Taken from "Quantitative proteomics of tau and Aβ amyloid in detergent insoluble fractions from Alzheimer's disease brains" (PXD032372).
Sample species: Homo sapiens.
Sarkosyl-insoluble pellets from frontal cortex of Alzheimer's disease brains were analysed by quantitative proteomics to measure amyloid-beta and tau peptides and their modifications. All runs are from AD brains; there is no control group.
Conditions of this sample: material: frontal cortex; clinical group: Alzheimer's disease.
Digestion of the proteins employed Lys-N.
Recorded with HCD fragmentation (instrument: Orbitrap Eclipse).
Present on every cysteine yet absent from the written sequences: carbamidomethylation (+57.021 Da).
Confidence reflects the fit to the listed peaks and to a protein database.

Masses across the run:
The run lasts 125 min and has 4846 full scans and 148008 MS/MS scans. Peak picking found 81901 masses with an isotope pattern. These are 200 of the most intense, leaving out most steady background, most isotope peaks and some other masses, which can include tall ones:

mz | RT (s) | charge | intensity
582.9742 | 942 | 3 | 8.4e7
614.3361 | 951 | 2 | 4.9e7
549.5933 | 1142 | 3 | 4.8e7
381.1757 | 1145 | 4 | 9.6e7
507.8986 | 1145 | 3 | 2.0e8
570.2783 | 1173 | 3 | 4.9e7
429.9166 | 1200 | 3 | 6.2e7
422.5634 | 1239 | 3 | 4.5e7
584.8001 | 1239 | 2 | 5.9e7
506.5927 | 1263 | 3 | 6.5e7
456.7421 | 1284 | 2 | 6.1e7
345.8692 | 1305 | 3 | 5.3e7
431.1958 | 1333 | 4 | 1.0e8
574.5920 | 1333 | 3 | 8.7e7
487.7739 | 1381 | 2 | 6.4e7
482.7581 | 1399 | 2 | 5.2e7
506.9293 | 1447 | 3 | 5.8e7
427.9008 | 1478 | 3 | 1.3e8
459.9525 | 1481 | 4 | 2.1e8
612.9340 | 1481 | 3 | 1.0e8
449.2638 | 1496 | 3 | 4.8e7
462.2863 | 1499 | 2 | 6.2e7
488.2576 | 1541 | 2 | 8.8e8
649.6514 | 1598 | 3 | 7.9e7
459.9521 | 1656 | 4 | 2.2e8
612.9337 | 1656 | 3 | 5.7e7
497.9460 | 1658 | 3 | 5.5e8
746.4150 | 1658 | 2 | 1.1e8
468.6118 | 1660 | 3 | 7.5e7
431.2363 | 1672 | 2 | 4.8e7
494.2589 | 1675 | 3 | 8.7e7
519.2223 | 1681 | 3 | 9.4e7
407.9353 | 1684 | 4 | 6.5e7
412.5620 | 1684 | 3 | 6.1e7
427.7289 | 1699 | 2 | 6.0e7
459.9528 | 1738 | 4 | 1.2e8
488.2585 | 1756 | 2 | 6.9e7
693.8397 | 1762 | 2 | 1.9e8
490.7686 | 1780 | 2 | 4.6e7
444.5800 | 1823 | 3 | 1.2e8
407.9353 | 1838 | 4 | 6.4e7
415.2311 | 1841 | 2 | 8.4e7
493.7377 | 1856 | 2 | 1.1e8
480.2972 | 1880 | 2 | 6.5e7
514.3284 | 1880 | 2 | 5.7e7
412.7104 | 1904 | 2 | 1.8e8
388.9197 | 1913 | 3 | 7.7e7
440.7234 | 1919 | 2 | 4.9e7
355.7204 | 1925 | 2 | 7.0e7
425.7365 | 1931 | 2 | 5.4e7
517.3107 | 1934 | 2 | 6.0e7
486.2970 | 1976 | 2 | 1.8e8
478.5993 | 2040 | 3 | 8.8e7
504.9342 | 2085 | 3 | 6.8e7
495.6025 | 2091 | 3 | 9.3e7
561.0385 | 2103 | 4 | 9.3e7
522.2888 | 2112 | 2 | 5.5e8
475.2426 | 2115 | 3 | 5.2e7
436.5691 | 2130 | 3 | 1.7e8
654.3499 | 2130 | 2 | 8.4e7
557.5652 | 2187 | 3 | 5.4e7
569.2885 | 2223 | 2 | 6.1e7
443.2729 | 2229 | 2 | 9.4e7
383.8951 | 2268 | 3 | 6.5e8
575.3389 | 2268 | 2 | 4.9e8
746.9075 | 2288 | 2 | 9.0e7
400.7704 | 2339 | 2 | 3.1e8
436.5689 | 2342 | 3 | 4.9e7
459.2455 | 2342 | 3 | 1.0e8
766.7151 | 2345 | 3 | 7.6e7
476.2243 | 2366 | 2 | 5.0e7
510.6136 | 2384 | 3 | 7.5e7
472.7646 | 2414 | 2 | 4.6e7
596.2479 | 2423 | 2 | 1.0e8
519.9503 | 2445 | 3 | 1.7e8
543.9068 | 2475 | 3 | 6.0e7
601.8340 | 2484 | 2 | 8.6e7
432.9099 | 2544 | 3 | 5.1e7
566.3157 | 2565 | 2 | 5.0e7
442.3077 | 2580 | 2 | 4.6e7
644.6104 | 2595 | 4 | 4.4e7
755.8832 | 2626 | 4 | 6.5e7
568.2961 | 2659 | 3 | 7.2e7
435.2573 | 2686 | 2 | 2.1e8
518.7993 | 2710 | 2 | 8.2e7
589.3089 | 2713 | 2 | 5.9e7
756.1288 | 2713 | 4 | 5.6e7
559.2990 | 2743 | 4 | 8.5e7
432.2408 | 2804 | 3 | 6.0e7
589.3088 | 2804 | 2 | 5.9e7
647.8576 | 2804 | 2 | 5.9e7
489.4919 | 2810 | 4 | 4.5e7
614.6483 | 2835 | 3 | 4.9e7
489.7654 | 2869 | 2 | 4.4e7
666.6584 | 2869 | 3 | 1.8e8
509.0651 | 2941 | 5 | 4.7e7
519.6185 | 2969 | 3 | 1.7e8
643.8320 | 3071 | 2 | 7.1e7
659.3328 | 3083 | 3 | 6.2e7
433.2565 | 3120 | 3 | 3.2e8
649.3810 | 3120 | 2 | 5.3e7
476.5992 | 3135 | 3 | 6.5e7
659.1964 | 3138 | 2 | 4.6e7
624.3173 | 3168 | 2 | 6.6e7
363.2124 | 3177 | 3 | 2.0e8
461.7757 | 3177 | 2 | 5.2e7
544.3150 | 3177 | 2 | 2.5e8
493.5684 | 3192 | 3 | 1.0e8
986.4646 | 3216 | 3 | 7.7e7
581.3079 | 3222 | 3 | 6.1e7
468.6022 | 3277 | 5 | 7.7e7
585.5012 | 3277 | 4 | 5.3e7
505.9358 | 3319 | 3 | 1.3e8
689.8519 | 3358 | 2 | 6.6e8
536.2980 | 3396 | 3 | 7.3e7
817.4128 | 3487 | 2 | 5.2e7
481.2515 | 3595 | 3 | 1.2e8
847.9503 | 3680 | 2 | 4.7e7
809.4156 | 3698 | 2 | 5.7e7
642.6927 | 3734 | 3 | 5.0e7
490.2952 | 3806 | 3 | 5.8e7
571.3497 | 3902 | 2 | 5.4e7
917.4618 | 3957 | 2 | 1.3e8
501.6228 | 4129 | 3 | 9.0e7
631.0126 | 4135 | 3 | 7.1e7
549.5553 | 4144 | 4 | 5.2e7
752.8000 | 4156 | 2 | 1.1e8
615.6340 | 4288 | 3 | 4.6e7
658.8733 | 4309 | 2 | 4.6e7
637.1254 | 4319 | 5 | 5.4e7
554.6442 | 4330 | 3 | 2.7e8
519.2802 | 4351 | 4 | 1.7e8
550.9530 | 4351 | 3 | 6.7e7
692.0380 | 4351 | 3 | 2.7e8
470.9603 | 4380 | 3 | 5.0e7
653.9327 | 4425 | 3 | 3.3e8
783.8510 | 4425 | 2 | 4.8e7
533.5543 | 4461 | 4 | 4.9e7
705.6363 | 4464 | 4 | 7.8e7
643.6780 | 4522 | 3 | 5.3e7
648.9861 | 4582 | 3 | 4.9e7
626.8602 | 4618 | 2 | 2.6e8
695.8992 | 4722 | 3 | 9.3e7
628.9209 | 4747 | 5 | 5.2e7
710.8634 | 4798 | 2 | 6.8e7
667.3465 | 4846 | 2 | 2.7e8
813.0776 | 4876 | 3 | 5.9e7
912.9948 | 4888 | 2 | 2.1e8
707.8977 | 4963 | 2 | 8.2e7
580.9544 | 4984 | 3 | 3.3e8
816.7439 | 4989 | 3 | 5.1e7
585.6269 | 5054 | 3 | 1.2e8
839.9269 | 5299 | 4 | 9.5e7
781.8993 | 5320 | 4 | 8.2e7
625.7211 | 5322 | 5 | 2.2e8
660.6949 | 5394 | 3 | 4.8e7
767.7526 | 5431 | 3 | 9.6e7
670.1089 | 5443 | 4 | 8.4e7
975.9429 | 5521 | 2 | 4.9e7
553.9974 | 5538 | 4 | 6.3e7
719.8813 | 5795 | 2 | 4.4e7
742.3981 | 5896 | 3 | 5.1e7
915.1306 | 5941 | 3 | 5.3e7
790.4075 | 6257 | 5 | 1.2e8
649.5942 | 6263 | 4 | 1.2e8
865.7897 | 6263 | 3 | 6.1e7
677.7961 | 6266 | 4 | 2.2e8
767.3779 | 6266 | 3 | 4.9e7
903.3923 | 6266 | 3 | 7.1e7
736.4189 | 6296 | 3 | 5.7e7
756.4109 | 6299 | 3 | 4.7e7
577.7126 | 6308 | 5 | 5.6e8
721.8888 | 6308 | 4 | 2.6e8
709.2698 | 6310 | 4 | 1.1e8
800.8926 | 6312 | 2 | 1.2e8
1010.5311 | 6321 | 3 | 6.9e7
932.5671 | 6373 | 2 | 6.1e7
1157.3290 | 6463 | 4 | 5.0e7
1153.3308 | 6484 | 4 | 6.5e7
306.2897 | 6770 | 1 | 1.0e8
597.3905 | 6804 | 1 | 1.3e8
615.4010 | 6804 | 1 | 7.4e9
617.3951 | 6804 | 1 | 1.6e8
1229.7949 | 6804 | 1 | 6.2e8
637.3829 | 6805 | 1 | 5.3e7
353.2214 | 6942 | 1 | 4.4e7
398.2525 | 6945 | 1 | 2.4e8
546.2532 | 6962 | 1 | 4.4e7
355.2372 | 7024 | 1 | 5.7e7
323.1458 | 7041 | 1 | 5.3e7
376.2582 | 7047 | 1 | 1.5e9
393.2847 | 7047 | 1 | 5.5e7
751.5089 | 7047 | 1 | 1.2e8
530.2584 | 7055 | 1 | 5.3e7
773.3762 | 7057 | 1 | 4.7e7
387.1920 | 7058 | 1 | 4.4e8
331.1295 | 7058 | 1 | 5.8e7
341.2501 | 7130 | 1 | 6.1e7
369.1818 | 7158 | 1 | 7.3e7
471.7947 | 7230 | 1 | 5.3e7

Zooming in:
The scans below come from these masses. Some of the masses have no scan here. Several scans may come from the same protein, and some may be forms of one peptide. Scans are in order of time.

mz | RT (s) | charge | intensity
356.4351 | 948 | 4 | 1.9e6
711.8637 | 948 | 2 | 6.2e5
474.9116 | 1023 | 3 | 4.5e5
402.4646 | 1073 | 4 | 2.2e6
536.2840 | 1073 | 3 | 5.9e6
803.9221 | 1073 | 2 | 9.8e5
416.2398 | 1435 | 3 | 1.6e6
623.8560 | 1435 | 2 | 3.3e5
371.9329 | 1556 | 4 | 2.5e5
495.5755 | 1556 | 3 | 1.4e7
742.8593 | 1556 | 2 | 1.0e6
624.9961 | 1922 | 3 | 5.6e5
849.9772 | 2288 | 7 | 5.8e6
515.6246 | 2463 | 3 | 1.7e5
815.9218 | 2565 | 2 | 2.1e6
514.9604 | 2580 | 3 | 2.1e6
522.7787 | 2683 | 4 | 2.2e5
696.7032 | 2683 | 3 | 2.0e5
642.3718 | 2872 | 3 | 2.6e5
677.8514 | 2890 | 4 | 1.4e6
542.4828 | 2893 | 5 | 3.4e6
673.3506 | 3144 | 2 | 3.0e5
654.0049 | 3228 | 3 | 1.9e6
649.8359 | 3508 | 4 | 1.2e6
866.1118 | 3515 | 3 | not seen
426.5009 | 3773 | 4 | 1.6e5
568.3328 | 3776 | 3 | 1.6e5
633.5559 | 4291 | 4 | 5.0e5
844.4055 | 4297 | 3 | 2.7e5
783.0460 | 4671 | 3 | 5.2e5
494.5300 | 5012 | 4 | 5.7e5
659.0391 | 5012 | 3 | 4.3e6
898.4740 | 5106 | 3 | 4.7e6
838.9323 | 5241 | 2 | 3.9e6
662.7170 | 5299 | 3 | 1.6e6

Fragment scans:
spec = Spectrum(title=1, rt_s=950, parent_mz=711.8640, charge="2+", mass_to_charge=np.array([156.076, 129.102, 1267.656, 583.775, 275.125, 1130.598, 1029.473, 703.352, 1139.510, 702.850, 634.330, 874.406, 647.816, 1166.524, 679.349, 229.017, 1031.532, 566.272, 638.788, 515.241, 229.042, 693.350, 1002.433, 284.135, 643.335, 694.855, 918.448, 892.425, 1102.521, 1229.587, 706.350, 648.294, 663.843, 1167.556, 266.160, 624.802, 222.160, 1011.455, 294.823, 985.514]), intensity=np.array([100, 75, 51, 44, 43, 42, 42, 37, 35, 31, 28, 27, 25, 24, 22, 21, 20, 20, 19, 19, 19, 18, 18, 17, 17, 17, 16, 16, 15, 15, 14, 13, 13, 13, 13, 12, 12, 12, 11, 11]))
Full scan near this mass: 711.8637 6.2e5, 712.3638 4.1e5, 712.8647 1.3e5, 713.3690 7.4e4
Leading candidate: KKHHEEEIVHH - near certain
From: ATPase inhibitor, mitochondrial (ATP5IF1, Q9UII2)
Peak identities: 156.08 (y1), 1267.66 (b10), 583.78 (y9 2+), 275.13 (y2-H2O), 1130.60 (b9), 1029.47 (y8), 703.35 (p-NH3 2+), 702.85 (p-H2O 2+), 634.33 (y5), 874.41 (y7-H2O), 647.82 (y10 2+), 1166.52 (y9), 1031.53 (b8), 515.24 (y8 2+), 643.34 (b5-NH3), 918.45 (b7), 892.43 (y7), 266.16 (internal-KH), 1011.46 (y8-H2O)

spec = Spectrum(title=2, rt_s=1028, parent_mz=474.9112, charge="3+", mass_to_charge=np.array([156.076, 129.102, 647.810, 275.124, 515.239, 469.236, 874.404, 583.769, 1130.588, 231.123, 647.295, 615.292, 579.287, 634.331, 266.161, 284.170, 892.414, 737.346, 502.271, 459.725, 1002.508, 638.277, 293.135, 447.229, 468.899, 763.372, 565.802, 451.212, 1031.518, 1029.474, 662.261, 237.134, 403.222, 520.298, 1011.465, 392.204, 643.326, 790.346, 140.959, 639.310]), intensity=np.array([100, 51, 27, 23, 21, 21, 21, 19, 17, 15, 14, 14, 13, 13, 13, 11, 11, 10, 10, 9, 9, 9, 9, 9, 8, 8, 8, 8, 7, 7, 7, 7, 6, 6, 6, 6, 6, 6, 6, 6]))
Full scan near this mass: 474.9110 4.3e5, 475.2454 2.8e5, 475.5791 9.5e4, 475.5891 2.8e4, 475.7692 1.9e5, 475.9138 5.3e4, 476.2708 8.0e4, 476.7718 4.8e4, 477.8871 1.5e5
Same neutral mass as scan 1, at another charge. Shared peaks include scan 1's b9, y1, y5, y7, y8, y8 2+, y9 2+ and y10 2+.
Leading candidate: KKHHEEEIVHH - near certain
From: ATPase inhibitor, mitochondrial (ATP5IF1, Q9UII2)
Peak identities: 156.08 (y1), 129.10 (b2 2+), 647.81 (y10 2+), 275.12 (y2-H2O), 515.24 (y8 2+), 469.24 (p-NH3 3+), 874.40 (y7-H2O), 583.77 (y9 2+), 1130.59 (b9), 634.33 (y5), 266.16 (b4 2+), 892.41 (y7), 459.73 (b7 2+), 293.14 (y2), 763.37 (y6), 565.80 (b9 2+), 451.21 (b7-NH3 2+), 1031.52 (b8), 1029.47 (y8), 237.13 (internal-VH), 403.22 (internal-KHH), 1011.47 (y8-H2O), 392.20 (y3), 643.33 (b5-NH3), 639.31 (y10-NH3 2+)

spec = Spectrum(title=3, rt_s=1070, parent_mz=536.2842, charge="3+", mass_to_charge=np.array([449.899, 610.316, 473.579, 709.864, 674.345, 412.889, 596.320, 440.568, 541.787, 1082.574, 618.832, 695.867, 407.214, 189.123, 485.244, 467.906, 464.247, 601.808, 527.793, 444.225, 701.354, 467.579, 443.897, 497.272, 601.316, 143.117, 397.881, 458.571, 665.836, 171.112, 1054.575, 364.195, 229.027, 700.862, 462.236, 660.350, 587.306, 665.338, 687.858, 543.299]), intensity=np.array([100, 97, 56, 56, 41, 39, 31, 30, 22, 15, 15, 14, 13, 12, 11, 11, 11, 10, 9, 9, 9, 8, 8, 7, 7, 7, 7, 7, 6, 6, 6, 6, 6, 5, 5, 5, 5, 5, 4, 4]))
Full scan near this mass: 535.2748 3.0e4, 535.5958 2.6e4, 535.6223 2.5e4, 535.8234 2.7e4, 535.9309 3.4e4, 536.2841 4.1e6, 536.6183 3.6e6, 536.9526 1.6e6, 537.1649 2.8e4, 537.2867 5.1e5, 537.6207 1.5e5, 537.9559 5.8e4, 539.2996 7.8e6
Leading candidate: KRGSNTTSHLHQAVA - very likely
From: Cytochrome b-c1 complex subunit 2, mitochondrial (UQCRC2, P22695)
Peak identities: 610.32 (b11 2+), 709.86 (b13 2+), 674.35 (b12 2+), 541.79 (b10 2+), 1082.57 (b10), 189.12 (y2), 485.24 (b9 2+), 601.81 (b11-NH3 2+), 701.35 (b13-NH3 2+), 601.32 (b11-H2O 2+), 665.84 (b12-NH3 2+), 171.11 (y2-H2O), 1054.58 (a10), 364.20 (b7-H2O 2+), 700.86 (b13-H2O 2+), 665.34 (b12-H2O 2+), 543.30 (b5)

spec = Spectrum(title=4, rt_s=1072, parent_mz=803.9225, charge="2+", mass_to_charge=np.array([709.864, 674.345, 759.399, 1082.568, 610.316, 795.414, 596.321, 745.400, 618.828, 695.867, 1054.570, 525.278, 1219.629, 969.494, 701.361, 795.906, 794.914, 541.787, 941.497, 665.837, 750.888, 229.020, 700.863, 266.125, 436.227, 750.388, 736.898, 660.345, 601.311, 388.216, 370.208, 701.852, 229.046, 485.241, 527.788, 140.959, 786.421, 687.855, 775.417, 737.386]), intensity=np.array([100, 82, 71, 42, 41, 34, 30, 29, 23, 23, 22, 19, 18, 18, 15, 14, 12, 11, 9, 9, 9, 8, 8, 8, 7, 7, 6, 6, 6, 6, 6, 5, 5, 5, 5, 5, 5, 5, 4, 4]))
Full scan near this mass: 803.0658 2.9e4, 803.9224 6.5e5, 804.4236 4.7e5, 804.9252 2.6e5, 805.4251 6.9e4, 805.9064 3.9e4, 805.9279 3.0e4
Same neutral mass as scan 3, at another charge and at about the same time. The peaks in common include scan 3's b9 2+, b10, b10 2+, b11 2+, b12 2+ and b13 2+.
Leading candidate: KRGSNTTSHLHQAVA - near certain
From: Cytochrome b-c1 complex subunit 2, mitochondrial (UQCRC2, P22695)
Peak identities: 709.86 (b13 2+), 674.35 (b12 2+), 759.40 (b14 2+), 1082.57 (b10), 610.32 (b11 2+), 795.41 (p-NH3 2+), 745.40 (b7), 1054.57 (a10), 525.28 (y5), 1219.63 (b11), 969.49 (b9), 794.91 (p-H2O 2+), 541.79 (b10 2+), 665.84 (b12-NH3 2+), 750.89 (b14-NH3 2+), 700.86 (b13-H2O 2+), 266.13 (internal-HQ), 436.23 (internal-HQAV), 750.39 (b14-H2O 2+), 601.31 (b11-H2O 2+), 388.22 (y4), 370.21 (y4-H2O), 485.24 (b9 2+), 775.42 (y7)

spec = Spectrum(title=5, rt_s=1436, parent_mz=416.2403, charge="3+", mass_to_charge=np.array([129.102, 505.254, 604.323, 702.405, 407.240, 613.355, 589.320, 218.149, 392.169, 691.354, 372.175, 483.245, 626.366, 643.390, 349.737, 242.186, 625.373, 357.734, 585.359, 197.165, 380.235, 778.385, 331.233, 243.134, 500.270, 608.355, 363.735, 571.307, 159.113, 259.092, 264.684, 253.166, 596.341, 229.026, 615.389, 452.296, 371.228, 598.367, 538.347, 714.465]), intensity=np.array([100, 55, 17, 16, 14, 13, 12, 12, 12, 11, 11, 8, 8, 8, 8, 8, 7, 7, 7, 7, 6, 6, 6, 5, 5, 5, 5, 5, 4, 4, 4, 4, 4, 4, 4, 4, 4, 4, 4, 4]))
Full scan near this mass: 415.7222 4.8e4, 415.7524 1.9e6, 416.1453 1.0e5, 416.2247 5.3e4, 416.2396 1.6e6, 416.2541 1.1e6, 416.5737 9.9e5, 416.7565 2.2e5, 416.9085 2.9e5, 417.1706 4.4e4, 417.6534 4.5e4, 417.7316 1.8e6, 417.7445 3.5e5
Leading candidate: KRLASSVLRCG - near certain
From: Large ribosomal subunit protein eL19 (RPL19, P84098)
Peak identities: 505.25 (y4), 604.32 (y5), 392.17 (y3), 691.35 (y6), 626.37 (b6-NH3), 643.39 (b6), 625.37 (b6-H2O), 778.39 (y7), 615.39 (a6), 452.30 (b4-NH3), 538.35 (b5-H2O)

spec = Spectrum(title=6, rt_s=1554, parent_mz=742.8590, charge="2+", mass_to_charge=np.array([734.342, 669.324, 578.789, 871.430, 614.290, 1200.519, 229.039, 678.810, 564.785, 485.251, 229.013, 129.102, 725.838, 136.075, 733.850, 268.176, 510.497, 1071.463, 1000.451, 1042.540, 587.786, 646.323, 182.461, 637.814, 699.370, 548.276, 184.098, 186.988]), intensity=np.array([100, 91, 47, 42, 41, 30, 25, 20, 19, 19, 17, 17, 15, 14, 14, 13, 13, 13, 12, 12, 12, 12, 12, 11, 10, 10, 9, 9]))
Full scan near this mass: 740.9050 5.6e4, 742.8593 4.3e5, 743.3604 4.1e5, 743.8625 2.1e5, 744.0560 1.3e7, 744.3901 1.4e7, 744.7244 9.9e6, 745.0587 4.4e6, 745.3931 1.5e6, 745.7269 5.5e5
Leading candidate: KREQAEEERYF - near certain
From: ATPase inhibitor, mitochondrial (ATP5IF1, Q9UII2)
Peak identities: 734.34 (p-NH3 2+), 578.79 (b9 2+), 871.43 (b7), 614.29 (y4), 1200.52 (y9), 678.81 (y10 2+), 485.25 (y3), 136.08 (imm Y), 733.85 (p-H2O 2+), 268.18 (b2-NH3), 1071.46 (y8), 1000.45 (b8)

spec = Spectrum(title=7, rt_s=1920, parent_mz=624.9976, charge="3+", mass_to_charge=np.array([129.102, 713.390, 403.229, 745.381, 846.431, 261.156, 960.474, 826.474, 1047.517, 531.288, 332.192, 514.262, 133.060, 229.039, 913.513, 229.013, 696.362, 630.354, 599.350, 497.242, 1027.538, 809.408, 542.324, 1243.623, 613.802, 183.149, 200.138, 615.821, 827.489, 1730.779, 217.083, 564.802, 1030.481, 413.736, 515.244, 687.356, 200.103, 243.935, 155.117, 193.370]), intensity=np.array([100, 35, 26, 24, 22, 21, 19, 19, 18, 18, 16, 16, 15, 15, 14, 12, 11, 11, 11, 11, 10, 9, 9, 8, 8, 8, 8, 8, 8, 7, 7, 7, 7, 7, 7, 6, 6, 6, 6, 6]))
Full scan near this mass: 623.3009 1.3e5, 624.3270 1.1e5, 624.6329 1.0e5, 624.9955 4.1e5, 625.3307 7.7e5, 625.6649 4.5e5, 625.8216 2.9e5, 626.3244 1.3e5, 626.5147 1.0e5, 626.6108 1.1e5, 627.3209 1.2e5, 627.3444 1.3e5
Leading candidate: KTIAQGNLSNTDVQAAKN - near certain
From: Cytochrome b-c1 complex subunit 2, mitochondrial (UQCRC2, P22695)
Peak identities: 713.39 (b7), 403.23 (y4), 745.38 (y7), 846.43 (y8), 261.16 (y2), 960.47 (y9), 826.47 (b8), 1047.52 (y10), 531.29 (y5), 332.19 (y3), 514.26 (y5-NH3), 133.06 (y1), 913.51 (b9), 696.36 (b7-NH3), 630.35 (y6), 599.35 (b6), 1027.54 (b10), 542.32 (b5), 1243.62 (b12), 613.80 (b12-NH3 2+), 200.14 (internal-AK), 217.08 (internal-TD), 564.80 (b11 2+), 1030.48 (y10-NH3), 413.74 (b8 2+), 515.24 (y10-H2O 2+), 200.10 (internal-AQ)

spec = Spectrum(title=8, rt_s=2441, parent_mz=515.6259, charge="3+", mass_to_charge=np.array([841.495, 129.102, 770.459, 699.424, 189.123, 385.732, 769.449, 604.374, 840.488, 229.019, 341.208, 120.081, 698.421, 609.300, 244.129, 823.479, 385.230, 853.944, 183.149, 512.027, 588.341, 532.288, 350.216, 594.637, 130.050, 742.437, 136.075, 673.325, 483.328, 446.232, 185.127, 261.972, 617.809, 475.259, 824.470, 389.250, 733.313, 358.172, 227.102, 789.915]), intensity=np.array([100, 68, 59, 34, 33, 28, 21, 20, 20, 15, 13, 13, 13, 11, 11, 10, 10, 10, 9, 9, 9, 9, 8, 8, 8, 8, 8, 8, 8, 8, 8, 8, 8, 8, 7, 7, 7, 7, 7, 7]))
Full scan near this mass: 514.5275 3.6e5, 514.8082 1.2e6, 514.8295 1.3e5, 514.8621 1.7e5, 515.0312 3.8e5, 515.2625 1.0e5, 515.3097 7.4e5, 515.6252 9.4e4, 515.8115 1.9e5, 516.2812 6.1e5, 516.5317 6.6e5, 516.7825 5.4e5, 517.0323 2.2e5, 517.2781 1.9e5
Leading candidate: KISEIEKEIARTQ - toss-up
From: Developmentally-regulated GTP-binding protein 2 (DRG2, P55039), if the peptide is right
Peak identities: 588.34 (y5), 130.05 (y1-NH3), 475.26 (y4)

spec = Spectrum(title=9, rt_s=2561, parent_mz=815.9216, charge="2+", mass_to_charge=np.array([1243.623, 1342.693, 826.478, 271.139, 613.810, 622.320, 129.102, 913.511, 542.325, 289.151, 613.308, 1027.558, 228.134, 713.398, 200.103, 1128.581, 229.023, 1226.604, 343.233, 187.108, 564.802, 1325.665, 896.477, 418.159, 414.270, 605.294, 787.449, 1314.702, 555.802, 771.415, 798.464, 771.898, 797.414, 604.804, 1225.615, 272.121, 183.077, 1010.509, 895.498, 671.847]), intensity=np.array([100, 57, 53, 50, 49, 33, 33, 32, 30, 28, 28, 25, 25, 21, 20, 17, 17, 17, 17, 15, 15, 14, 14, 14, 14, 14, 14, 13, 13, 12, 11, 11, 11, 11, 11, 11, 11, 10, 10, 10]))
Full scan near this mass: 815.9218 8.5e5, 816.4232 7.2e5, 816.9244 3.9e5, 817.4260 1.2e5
Relative to scan 7, this peptide measures about 242.14 Da lighter. Shared peaks include scan 7's b5, b7, b8, b9, b10, b11 2+ and b12. Moved by the same mass: scan 7's y5 to 289.15 (y3 here).
Leading candidate: KTIAQGNLSNTDVQAA - near certain
From: Cytochrome b-c1 complex subunit 2, mitochondrial (UQCRC2, P22695)
Peak identities: 1243.62 (b12), 1342.69 (b13), 826.48 (b8), 271.14 (y3-H2O), 613.81 (b12-NH3 2+), 622.32 (b12 2+), 913.51 (b9), 542.33 (b5), 289.15 (y3), 613.31 (b12-H2O 2+), 1027.56 (b10), 228.13 (internal-NL), 713.40 (b7), 200.10 (internal-AQ), 1128.58 (b11), 1226.60 (b12-NH3), 343.23 (b3), 564.80 (b11 2+), 1325.67 (b13-NH3), 896.48 (b9-NH3), 418.16 (internal-SNTD), 414.27 (b4), 1314.70 (a13), 555.80 (b11-H2O 2+), 771.42 (b15 2+), 1225.62 (b12-H2O), 272.12 (y3-NH3), 1010.51 (b10-NH3), 895.50 (b9-H2O), 671.85 (b13 2+)

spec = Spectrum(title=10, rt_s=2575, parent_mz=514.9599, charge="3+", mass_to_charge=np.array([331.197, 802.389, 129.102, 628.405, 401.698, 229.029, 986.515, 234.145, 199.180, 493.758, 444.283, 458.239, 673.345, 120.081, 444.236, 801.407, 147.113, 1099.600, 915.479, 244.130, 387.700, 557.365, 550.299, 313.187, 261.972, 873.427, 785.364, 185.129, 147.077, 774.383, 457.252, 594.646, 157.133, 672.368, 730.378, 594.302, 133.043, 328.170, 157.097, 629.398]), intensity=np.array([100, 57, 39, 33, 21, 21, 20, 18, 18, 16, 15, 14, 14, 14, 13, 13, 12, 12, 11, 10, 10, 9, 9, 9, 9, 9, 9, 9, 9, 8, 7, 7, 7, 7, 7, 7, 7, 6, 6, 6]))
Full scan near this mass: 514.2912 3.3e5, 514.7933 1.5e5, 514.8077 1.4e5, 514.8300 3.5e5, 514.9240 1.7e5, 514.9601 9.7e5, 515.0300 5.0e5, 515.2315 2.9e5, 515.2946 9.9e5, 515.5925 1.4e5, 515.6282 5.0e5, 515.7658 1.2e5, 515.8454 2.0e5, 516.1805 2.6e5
Leading candidate: KRVCEEIAIIPSK - near certain
From: Small ribosomal subunit protein eS17 (RPS17, P08708)
Peak identities: 331.20 (y3), 802.39 (b6), 129.10 (y1-H2O), 628.41 (y6), 401.70 (b6 2+), 986.52 (b8), 234.15 (y2), 493.76 (b8 2+), 444.28 (y4), 458.24 (b7 2+), 673.35 (b5), 147.11 (y1), 1099.60 (b9), 915.48 (b7), 557.37 (y5), 550.30 (b9 2+), 313.19 (y3-H2O), 785.36 (b6-NH3), 185.13 (internal-IA), 157.13 (internal-IA-CO), 133.04 (imm C(cam)), 328.17 (b5-H2O 2+), 157.10 (y3-H2O 2+)

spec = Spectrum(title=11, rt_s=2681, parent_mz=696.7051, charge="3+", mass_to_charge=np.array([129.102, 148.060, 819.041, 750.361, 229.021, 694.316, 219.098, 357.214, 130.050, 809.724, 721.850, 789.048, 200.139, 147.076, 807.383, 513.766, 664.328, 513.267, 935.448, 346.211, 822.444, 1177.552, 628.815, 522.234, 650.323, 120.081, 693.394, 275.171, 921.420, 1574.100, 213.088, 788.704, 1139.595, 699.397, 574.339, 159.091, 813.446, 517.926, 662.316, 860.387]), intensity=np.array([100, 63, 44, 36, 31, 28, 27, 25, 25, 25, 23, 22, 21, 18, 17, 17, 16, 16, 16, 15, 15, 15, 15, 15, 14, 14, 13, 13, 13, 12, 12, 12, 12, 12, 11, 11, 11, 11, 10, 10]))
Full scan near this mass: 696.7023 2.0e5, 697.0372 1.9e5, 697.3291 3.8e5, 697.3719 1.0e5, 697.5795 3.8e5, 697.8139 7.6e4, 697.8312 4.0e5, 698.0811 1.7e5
Leading candidate: KKLAEENPDLQEAYIAKQ - near certain
From: Ganglioside-induced differentiation-associated protein 1 (GDAP1, Q8TB36)
Peak identities: 129.10 (b2 2+), 130.05 (y1-NH3), 147.08 (y1), 513.77 (b9 2+ isotope), 513.27 (b9 2+), 346.21 (y3), 822.44 (y7), 693.39 (y6), 275.17 (y2), 699.40 (b6), 813.45 (b7)

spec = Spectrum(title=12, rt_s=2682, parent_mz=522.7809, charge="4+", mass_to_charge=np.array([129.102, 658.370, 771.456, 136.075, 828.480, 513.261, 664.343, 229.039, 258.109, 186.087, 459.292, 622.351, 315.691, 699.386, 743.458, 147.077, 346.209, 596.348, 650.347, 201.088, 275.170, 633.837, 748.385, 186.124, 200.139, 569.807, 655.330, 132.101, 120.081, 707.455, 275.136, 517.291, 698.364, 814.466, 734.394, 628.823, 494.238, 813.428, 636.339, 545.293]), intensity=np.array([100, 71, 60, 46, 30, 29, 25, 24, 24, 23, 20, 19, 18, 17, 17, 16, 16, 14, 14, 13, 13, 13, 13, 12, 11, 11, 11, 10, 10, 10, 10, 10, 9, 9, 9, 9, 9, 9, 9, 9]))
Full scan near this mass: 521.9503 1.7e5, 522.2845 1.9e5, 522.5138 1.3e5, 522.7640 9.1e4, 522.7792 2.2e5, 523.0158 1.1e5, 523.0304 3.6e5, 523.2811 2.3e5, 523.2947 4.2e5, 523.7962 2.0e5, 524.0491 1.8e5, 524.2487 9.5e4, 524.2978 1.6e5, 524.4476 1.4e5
The same neutral mass as scan 11, in a different charge state and at about the same time. The peaks in common include that scan's b2 2+, b9 2+, y1, y2 and y3.
Leading candidate: KKLAEENPDLQEAYIAKQ - near certain
From: Ganglioside-induced differentiation-associated protein 1 (GDAP1, Q8TB36)
Peak identities: 129.10 (b2 2+), 136.08 (imm Y), 513.26 (b9 2+), 459.29 (y4), 622.35 (y5), 147.08 (y1), 346.21 (y3), 275.17 (y2), 633.84 (b11 2+), 569.81 (b10 2+), 698.36 (b12 2+)

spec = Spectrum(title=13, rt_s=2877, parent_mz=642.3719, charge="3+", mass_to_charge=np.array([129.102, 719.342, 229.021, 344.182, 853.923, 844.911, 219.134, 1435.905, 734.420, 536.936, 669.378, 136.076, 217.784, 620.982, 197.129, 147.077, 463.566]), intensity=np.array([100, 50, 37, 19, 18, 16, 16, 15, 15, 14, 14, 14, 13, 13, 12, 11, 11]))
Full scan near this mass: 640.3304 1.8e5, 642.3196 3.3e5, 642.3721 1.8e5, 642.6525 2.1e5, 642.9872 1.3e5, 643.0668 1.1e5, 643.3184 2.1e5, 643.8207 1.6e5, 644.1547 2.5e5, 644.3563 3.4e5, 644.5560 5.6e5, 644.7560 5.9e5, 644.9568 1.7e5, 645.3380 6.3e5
Leading candidate: no peptide assigned

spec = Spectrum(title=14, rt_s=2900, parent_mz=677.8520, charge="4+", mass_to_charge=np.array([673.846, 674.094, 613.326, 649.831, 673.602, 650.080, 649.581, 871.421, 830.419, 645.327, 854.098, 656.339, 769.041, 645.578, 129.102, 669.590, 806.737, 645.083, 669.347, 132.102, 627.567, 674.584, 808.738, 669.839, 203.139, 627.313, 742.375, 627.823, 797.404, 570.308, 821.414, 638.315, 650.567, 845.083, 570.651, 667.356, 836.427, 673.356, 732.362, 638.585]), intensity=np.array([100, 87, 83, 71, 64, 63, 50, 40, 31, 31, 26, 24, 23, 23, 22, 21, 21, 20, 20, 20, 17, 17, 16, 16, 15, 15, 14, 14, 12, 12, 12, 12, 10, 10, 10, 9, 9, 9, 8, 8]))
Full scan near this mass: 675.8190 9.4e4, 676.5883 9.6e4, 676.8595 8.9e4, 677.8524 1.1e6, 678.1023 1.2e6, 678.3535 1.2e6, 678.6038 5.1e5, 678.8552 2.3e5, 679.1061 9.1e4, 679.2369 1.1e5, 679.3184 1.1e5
Leading candidate: KREQAEEERYFRAQSREQLAAL - very likely
From: ATPase inhibitor, mitochondrial (ATP5IF1, Q9UII2)
Peak identities: 673.85 (p-NH3 4+ isotope), 674.09 (p-NH3 4+ 2nd isotope), 613.33 (y15 3+), 673.60 (p-NH3 4+), 871.42 (b7), 656.34 (y16 3+), 132.10 (y1), 808.74 (y20 3+), 203.14 (y2), 742.38 (b6), 570.31 (y14 3+), 673.36 (p-H2O 4+)

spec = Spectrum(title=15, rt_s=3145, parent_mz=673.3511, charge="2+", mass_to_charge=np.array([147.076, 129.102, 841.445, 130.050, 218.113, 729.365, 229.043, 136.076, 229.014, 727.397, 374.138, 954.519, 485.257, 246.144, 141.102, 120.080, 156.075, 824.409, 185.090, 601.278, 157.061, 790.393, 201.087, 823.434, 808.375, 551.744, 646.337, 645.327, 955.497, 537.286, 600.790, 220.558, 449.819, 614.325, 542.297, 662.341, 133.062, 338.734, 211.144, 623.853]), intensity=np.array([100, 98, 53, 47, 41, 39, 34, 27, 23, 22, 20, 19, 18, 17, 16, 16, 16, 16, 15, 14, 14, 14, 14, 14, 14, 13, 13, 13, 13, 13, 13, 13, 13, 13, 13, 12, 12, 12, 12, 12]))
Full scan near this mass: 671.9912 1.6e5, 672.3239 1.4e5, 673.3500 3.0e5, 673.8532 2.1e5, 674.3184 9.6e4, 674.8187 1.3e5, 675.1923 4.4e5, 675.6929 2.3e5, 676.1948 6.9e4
Leading candidate: KNLEELNISSAQ - near certain
From: Small ribosomal subunit protein uS17m (MRPS17, Q9Y2R5)
Peak identities: 147.08 (y1), 841.45 (b7), 130.05 (y1-NH3), 218.11 (y2), 727.40 (b6), 954.52 (b8), 485.26 (internal-LEEL), 824.41 (b7-NH3), 201.09 (y2-NH3), 823.43 (b7-H2O), 614.33 (b5)

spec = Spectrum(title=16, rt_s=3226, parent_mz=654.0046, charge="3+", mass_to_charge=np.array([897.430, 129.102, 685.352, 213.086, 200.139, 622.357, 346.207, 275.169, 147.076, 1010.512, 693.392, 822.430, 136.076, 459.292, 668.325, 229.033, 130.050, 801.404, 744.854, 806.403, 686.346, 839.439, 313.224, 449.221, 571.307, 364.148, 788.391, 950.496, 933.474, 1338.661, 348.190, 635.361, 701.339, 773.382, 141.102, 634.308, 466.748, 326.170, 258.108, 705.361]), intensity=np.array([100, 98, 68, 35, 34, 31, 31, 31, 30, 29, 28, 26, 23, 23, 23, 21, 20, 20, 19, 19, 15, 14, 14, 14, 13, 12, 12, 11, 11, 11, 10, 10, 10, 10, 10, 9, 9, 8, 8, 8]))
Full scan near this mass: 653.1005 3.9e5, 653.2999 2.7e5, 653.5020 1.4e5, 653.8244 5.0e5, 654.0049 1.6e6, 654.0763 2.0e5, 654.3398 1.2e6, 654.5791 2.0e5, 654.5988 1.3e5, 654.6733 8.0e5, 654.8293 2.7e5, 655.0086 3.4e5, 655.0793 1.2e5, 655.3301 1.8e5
Against scan 11, the neutral mass is about 128.10 Da lighter. The peaks in common include scan 11's y1, y2, y3, y6 and y7. Shifted by that mass, divided by the ion's charge: scan 11's b6 to 571.31 (b5 here), b7 to 685.35 (b6 here), b9 2+ to 449.22 (b8 2+ here).
Leading candidate: KLAEENPDLQEAYIAKQ - near certain
From: Ganglioside-induced differentiation-associated protein 1 (GDAP1, Q8TB36)
Peak identities: 897.43 (b8), 685.35 (b6), 213.09 (internal-PD), 200.14 (internal-AK), 622.36 (y5), 346.21 (y3), 275.17 (y2), 147.08 (y1), 1010.51 (b9), 693.39 (y6), 822.43 (y7), 136.08 (imm Y), 459.29 (y4), 668.33 (b6-NH3), 130.05 (y1-NH3), 686.35 (y12-H2O 2+), 313.22 (b3), 449.22 (b8 2+), 571.31 (b5), 364.15 (internal-EAY), 950.50 (y8), 933.47 (y8-NH3), 1338.66 (b12), 348.19 (internal-AYI), 634.31 (b11 2+), 466.75 (y8-H2O 2+), 326.17 (internal-PDL), 258.11 (internal-QE)

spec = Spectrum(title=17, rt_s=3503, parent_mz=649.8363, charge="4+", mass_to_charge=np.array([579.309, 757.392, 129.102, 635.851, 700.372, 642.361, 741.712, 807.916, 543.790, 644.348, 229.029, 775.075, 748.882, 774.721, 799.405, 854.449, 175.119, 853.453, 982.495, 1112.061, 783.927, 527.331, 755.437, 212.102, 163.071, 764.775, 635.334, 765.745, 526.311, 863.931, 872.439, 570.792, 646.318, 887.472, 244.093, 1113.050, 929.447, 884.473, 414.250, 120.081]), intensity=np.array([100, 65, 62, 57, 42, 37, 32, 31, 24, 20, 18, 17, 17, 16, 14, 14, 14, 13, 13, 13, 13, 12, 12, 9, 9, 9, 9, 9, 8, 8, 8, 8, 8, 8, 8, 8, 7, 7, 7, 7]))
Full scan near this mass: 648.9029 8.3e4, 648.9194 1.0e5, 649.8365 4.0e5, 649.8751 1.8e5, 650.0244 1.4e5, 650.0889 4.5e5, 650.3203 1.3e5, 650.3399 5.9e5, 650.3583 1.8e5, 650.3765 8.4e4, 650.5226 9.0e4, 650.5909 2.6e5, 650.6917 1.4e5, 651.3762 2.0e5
Leading candidate: KVWLDPNETNEIANANSRQQIR - near certain
From: Large ribosomal subunit protein eL19 (RPL19, P84098)
Peak identities: 579.31 (y10 2+), 757.39 (y13 2+), 635.85 (y11 2+), 700.37 (y12 2+), 642.36 (b5), 807.92 (y14 2+), 543.79 (y9 2+), 748.88 (y13-NH3 2+), 799.41 (y14-NH3 2+), 854.45 (b7 isotope), 175.12 (y1), 853.45 (b7), 982.50 (b8), 527.33 (b4), 212.10 (internal-PN), 526.31 (y4-H2O), 863.93 (y15-NH3 2+), 872.44 (y15 2+), 570.79 (y10-NH3 2+), 244.09 (internal-NE), 884.47 (y7-NH3), 414.25 (b3)

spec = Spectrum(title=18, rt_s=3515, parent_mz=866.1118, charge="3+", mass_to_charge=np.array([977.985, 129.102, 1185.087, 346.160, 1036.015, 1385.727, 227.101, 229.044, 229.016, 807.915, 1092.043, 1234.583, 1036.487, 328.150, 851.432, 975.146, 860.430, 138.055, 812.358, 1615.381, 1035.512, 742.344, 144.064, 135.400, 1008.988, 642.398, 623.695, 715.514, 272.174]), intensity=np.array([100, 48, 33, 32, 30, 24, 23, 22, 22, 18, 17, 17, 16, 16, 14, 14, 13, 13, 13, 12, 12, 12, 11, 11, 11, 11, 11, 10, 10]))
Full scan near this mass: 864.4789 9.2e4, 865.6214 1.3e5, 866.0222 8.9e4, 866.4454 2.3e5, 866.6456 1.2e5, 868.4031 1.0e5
Leading candidate: KVWLDPNETNEIANANSRQQIR - toss-up
From: Large ribosomal subunit protein eL19 (RPL19, P84098), if the peptide is right
Peak identities: 977.99 (y17 2+), 1185.09 (y20 2+), 807.92 (y14 2+), 1092.04 (y19 2+), 860.43 (p-NH3 3+), 1035.51 (y18 2+)

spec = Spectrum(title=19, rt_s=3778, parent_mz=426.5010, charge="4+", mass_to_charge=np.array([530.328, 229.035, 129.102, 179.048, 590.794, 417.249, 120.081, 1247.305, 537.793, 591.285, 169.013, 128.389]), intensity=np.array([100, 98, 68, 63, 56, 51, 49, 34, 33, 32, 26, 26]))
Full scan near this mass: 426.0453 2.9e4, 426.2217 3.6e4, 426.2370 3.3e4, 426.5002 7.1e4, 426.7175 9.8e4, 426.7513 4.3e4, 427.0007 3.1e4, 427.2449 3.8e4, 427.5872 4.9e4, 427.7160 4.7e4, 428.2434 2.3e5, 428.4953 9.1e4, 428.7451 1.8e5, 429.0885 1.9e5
Leading candidate: KKGGKEFVEAVLELR - very likely
From: Core histone macro-H2A.1 (MACROH2A1, O75367)
Peak identities: 530.33 (y4), 129.10 (b2 2+), 417.25 (y3), 120.08 (imm F), 537.79 (b10 2+)

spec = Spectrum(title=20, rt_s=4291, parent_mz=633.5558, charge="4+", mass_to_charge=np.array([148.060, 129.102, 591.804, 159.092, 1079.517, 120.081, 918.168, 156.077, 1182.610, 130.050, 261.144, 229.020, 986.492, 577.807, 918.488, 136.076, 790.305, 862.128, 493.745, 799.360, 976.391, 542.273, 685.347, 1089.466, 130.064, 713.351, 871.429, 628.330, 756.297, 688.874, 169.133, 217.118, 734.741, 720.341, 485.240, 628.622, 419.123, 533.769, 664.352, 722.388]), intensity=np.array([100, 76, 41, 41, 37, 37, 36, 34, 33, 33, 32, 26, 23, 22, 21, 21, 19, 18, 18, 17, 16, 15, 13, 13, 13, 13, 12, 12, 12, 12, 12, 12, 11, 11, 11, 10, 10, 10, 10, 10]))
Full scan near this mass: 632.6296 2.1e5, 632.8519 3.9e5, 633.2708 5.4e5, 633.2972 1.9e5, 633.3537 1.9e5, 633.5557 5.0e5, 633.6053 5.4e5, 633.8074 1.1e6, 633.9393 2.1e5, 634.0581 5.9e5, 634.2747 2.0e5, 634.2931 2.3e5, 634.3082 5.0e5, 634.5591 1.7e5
Leading candidate: KFVIHCNSPVWGADKCEELLE - very likely
From: Core histone macro-H2A.1 (MACROH2A1, O75367)
Peak identities: 148.06 (y1), 591.80 (b10 2+), 159.09 (imm W), 1079.52 (b18 2+), 120.08 (imm F), 1182.61 (b10), 130.05 (y1-H2O), 261.14 (y2), 986.49 (b8), 493.75 (b8 2+), 542.27 (b9 2+), 1089.47 (y9-NH3), 713.35 (b12 2+), 485.24 (b8-NH3 2+), 419.12 (internal-CEE), 533.77 (b9-NH3 2+)

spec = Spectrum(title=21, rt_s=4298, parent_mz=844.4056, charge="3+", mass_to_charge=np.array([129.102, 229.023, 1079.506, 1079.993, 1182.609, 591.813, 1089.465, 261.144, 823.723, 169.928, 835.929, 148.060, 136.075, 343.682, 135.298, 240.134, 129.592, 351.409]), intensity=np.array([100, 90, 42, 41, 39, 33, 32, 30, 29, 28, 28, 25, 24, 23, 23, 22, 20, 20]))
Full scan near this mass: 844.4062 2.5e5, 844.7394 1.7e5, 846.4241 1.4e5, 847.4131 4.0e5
Same neutral mass as scan 20, at another charge and at about the same time. Shared peaks include that scan's b10, b10 2+, b18 2+, y1 and y2.
Leading candidate: KFVIHCNSPVWGADKCEELLE - toss-up
From: Core histone macro-H2A.1 (MACROH2A1, O75367), if the peptide is right
Peak identities: 1079.51 (b18 2+), 1182.61 (b10), 591.81 (b10 2+), 1089.47 (y9-NH3), 261.14 (y2), 148.06 (y1)

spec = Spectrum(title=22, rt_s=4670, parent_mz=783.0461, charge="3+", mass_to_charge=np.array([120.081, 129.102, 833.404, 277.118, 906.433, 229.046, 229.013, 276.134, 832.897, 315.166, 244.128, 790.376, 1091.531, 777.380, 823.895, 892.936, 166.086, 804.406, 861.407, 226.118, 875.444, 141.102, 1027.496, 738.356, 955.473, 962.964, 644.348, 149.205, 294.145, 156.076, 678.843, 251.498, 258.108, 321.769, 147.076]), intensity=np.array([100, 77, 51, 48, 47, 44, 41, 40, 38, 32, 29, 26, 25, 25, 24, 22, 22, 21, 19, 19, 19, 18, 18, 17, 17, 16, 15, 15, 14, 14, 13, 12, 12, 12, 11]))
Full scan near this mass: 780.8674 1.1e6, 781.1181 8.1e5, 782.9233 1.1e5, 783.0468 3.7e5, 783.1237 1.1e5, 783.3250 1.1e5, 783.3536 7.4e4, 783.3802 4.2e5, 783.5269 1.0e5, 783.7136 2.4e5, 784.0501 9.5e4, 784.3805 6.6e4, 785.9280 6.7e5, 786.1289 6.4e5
Leading candidate: KGFGDVGEAKGGSTTGSQFLEQF - very likely
From: Ubiquitin-associated protein 2-like (UBAP2L, Q14157)
Peak identities: 120.08 (imm F), 833.40 (b18 2+ isotope), 277.12 (y2-NH3), 906.43 (b19 2+), 276.13 (y2-H2O), 832.90 (b18 2+), 790.38 (b8), 1091.53 (b22 2+), 823.90 (b18-H2O 2+), 166.09 (y1), 861.41 (b9), 1027.50 (b21 2+), 294.15 (y2), 258.11 (internal-EQ)

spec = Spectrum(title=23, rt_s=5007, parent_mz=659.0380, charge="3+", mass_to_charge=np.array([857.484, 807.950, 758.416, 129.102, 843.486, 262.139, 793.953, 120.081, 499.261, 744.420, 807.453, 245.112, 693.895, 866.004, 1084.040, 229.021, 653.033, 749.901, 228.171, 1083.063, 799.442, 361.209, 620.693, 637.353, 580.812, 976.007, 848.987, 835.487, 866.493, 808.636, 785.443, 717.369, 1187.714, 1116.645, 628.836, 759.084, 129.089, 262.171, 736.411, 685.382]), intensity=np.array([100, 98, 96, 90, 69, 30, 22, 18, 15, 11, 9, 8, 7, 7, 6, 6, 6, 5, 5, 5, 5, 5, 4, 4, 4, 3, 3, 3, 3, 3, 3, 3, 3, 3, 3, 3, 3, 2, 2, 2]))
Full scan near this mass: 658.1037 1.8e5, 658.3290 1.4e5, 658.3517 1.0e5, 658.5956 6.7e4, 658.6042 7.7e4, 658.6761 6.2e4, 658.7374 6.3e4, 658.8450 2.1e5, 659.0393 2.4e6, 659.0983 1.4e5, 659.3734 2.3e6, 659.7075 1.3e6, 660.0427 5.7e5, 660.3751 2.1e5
Leading candidate: RLNDFASTVRILEVVKD - near certain
From: Cytochrome c oxidase subunit 5A, mitochondrial (COX5A, P20674)
Peak identities: 857.48 (b15 2+), 807.95 (b14 2+), 758.42 (b13 2+), 262.14 (y2), 120.08 (imm F), 499.26 (b4), 245.11 (y2-NH3), 693.90 (b12 2+), 653.03 (p-H2O 3+), 749.90 (b13-NH3 2+), 228.17 (internal-VK), 799.44 (b14-NH3 2+), 361.21 (y3), 637.35 (b11 2+), 580.81 (b10 2+), 717.37 (b6), 628.84 (b11-NH3 2+), 685.38 (y6-NH3)

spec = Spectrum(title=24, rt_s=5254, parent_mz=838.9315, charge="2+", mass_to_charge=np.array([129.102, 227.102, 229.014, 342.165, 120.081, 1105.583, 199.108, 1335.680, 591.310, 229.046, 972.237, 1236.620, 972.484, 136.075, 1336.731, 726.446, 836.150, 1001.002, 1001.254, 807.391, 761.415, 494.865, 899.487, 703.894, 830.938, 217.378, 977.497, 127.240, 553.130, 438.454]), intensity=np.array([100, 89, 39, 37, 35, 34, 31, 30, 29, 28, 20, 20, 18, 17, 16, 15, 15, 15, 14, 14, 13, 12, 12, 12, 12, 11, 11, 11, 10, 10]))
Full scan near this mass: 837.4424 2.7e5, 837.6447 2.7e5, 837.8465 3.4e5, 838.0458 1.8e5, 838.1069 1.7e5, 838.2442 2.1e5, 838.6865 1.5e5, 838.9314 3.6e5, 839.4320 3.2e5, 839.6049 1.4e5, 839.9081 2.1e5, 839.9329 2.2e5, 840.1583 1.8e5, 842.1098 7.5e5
Leading candidate: KGINTLVTYDMVPEP - very likely
From: Cytochrome c oxidase subunit 5A, mitochondrial (COX5A, P20674)
Peak identities: 227.10 (y2-H2O), 342.17 (y3), 1105.58 (b10), 1335.68 (b12), 1236.62 (b11), 136.08 (imm Y), 726.45 (b7)

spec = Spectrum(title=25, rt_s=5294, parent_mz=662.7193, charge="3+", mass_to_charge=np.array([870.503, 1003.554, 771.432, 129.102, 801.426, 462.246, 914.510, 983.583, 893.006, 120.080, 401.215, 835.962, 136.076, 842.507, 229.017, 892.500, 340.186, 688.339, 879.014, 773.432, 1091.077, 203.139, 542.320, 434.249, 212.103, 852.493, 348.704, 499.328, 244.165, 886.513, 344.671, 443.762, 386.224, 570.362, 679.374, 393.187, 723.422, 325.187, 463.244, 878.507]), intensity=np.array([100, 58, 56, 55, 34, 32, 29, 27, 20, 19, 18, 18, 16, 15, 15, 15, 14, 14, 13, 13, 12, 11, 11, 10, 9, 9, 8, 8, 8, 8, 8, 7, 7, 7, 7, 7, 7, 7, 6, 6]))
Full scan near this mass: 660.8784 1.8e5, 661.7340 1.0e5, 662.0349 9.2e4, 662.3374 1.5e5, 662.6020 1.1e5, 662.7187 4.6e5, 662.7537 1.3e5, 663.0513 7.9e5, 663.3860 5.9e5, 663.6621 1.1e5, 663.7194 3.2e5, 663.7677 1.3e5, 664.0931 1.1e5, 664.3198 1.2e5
Leading candidate: KGVTIASGGVLPNIHPELLA - very likely
From: Core histone macro-H2A.1 (MACROH2A1, O75367)
Peak identities: 870.50 (b10), 1003.55 (y9), 771.43 (b9), 462.25 (internal-PNIH), 983.58 (b11), 893.01 (b18 2+ isotope), 835.96 (b17 2+), 842.51 (a10), 892.50 (b18 2+), 340.19 (y6 2+), 688.34 (internal-PNIHPE), 203.14 (y2), 542.32 (y5), 212.10 (internal-PN), 852.49 (b10-H2O), 348.70 (b8-H2O 2+), 499.33 (b5), 386.22 (b9 2+), 570.36 (b6), 679.37 (y6), 325.19 (internal-LPN)

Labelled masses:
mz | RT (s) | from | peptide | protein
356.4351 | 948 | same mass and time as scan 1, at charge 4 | KKHHEEEIVHH | ATP5IF1
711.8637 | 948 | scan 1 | KKHHEEEIVHH | ATP5IF1
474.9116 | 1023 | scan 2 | KKHHEEEIVHH | ATP5IF1
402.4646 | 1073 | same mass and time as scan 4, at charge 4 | KRGSNTTSHLHQAVA | UQCRC2
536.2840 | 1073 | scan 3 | KRGSNTTSHLHQAVA | UQCRC2
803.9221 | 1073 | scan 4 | KRGSNTTSHLHQAVA | UQCRC2
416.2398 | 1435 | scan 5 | KRLASSVLRCG | RPL19
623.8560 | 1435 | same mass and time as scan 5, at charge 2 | KRLASSVLRCG | RPL19
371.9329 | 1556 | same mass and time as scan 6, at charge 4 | KREQAEEERYF | ATP5IF1
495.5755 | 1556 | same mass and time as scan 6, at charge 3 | KREQAEEERYF | ATP5IF1
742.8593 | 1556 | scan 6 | KREQAEEERYF | ATP5IF1
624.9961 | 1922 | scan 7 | KTIAQGNLSNTDVQAAKN | UQCRC2
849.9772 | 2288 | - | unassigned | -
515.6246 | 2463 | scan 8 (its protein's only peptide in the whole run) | KISEIEKEIARTQ (uncertain) | DRG2, if the peptide is right (rests on one peptide)
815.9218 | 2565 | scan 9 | KTIAQGNLSNTDVQAA | UQCRC2
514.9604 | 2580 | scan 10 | KRVCEEIAIIPSK | RPS17
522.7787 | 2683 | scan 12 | KKLAEENPDLQEAYIAKQ | GDAP1
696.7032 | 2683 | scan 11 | KKLAEENPDLQEAYIAKQ | GDAP1
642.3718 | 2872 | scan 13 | unassigned | -
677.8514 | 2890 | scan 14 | KREQAEEERYFRAQSREQLAAL | ATP5IF1
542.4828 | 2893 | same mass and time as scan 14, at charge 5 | KREQAEEERYFRAQSREQLAAL | ATP5IF1
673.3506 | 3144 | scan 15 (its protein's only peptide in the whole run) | KNLEELNISSAQ | MRPS17 (rests on one peptide)
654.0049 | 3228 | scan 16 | KLAEENPDLQEAYIAKQ | GDAP1
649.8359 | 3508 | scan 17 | KVWLDPNETNEIANANSRQQIR | RPL19
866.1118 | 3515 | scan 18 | KVWLDPNETNEIANANSRQQIR (uncertain) | RPL19, if the peptide is right
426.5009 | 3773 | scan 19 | KKGGKEFVEAVLELR | MACROH2A1
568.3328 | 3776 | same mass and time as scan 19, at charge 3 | KKGGKEFVEAVLELR | MACROH2A1
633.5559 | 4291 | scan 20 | KFVIHCNSPVWGADKCEELLE | MACROH2A1
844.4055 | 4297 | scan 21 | KFVIHCNSPVWGADKCEELLE (uncertain) | MACROH2A1, if the peptide is right
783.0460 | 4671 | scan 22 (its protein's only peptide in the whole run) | KGFGDVGEAKGGSTTGSQFLEQF | UBAP2L (rests on one peptide)
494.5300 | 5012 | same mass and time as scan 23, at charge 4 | RLNDFASTVRILEVVKD | COX5A
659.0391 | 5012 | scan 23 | RLNDFASTVRILEVVKD | COX5A
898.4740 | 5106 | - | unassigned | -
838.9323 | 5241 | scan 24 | KGINTLVTYDMVPEP | COX5A
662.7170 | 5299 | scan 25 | KGVTIASGGVLPNIHPELLA | MACROH2A1

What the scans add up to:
- Scans 1, 2, 6 and 14: 3 peptides of ATPase inhibitor, mitochondrial (ATP5IF1, Q9UII2). These scans cover residues 49-81 of its 106 residues.
- Scans 3, 4, 7 and 9: 3 peptides of Cytochrome b-c1 complex subunit 2, mitochondrial (UQCRC2, P22695). These scans cover residues 300-314 and 359-376 of its 453 residues.
- Scans 5 and 17: 2 peptides of Large ribosomal subunit protein eL19 (RPL19, P84098). These scans cover residues 8-18 and 21-42 of its 196 residues. Scan 18 may belong here too.
- Scans 11, 12 and 16: 2 peptides of Ganglioside-induced differentiation-associated protein 1 (GDAP1, Q8TB36). These scans cover residues 172-189 of its 358 residues.
- Scans 19, 20 and 25: 3 peptides of Core histone macro-H2A.1 (MACROH2A1, O75367). These scans cover residues 96-115, 232-246 and 268-288 of its 369 residues. Scan 21 may belong here too.
- Scans 23 and 24: 2 peptides of Cytochrome c oxidase subunit 5A, mitochondrial (COX5A, P20674). These scans cover residues 72-86 and 98-114 of its 150 residues.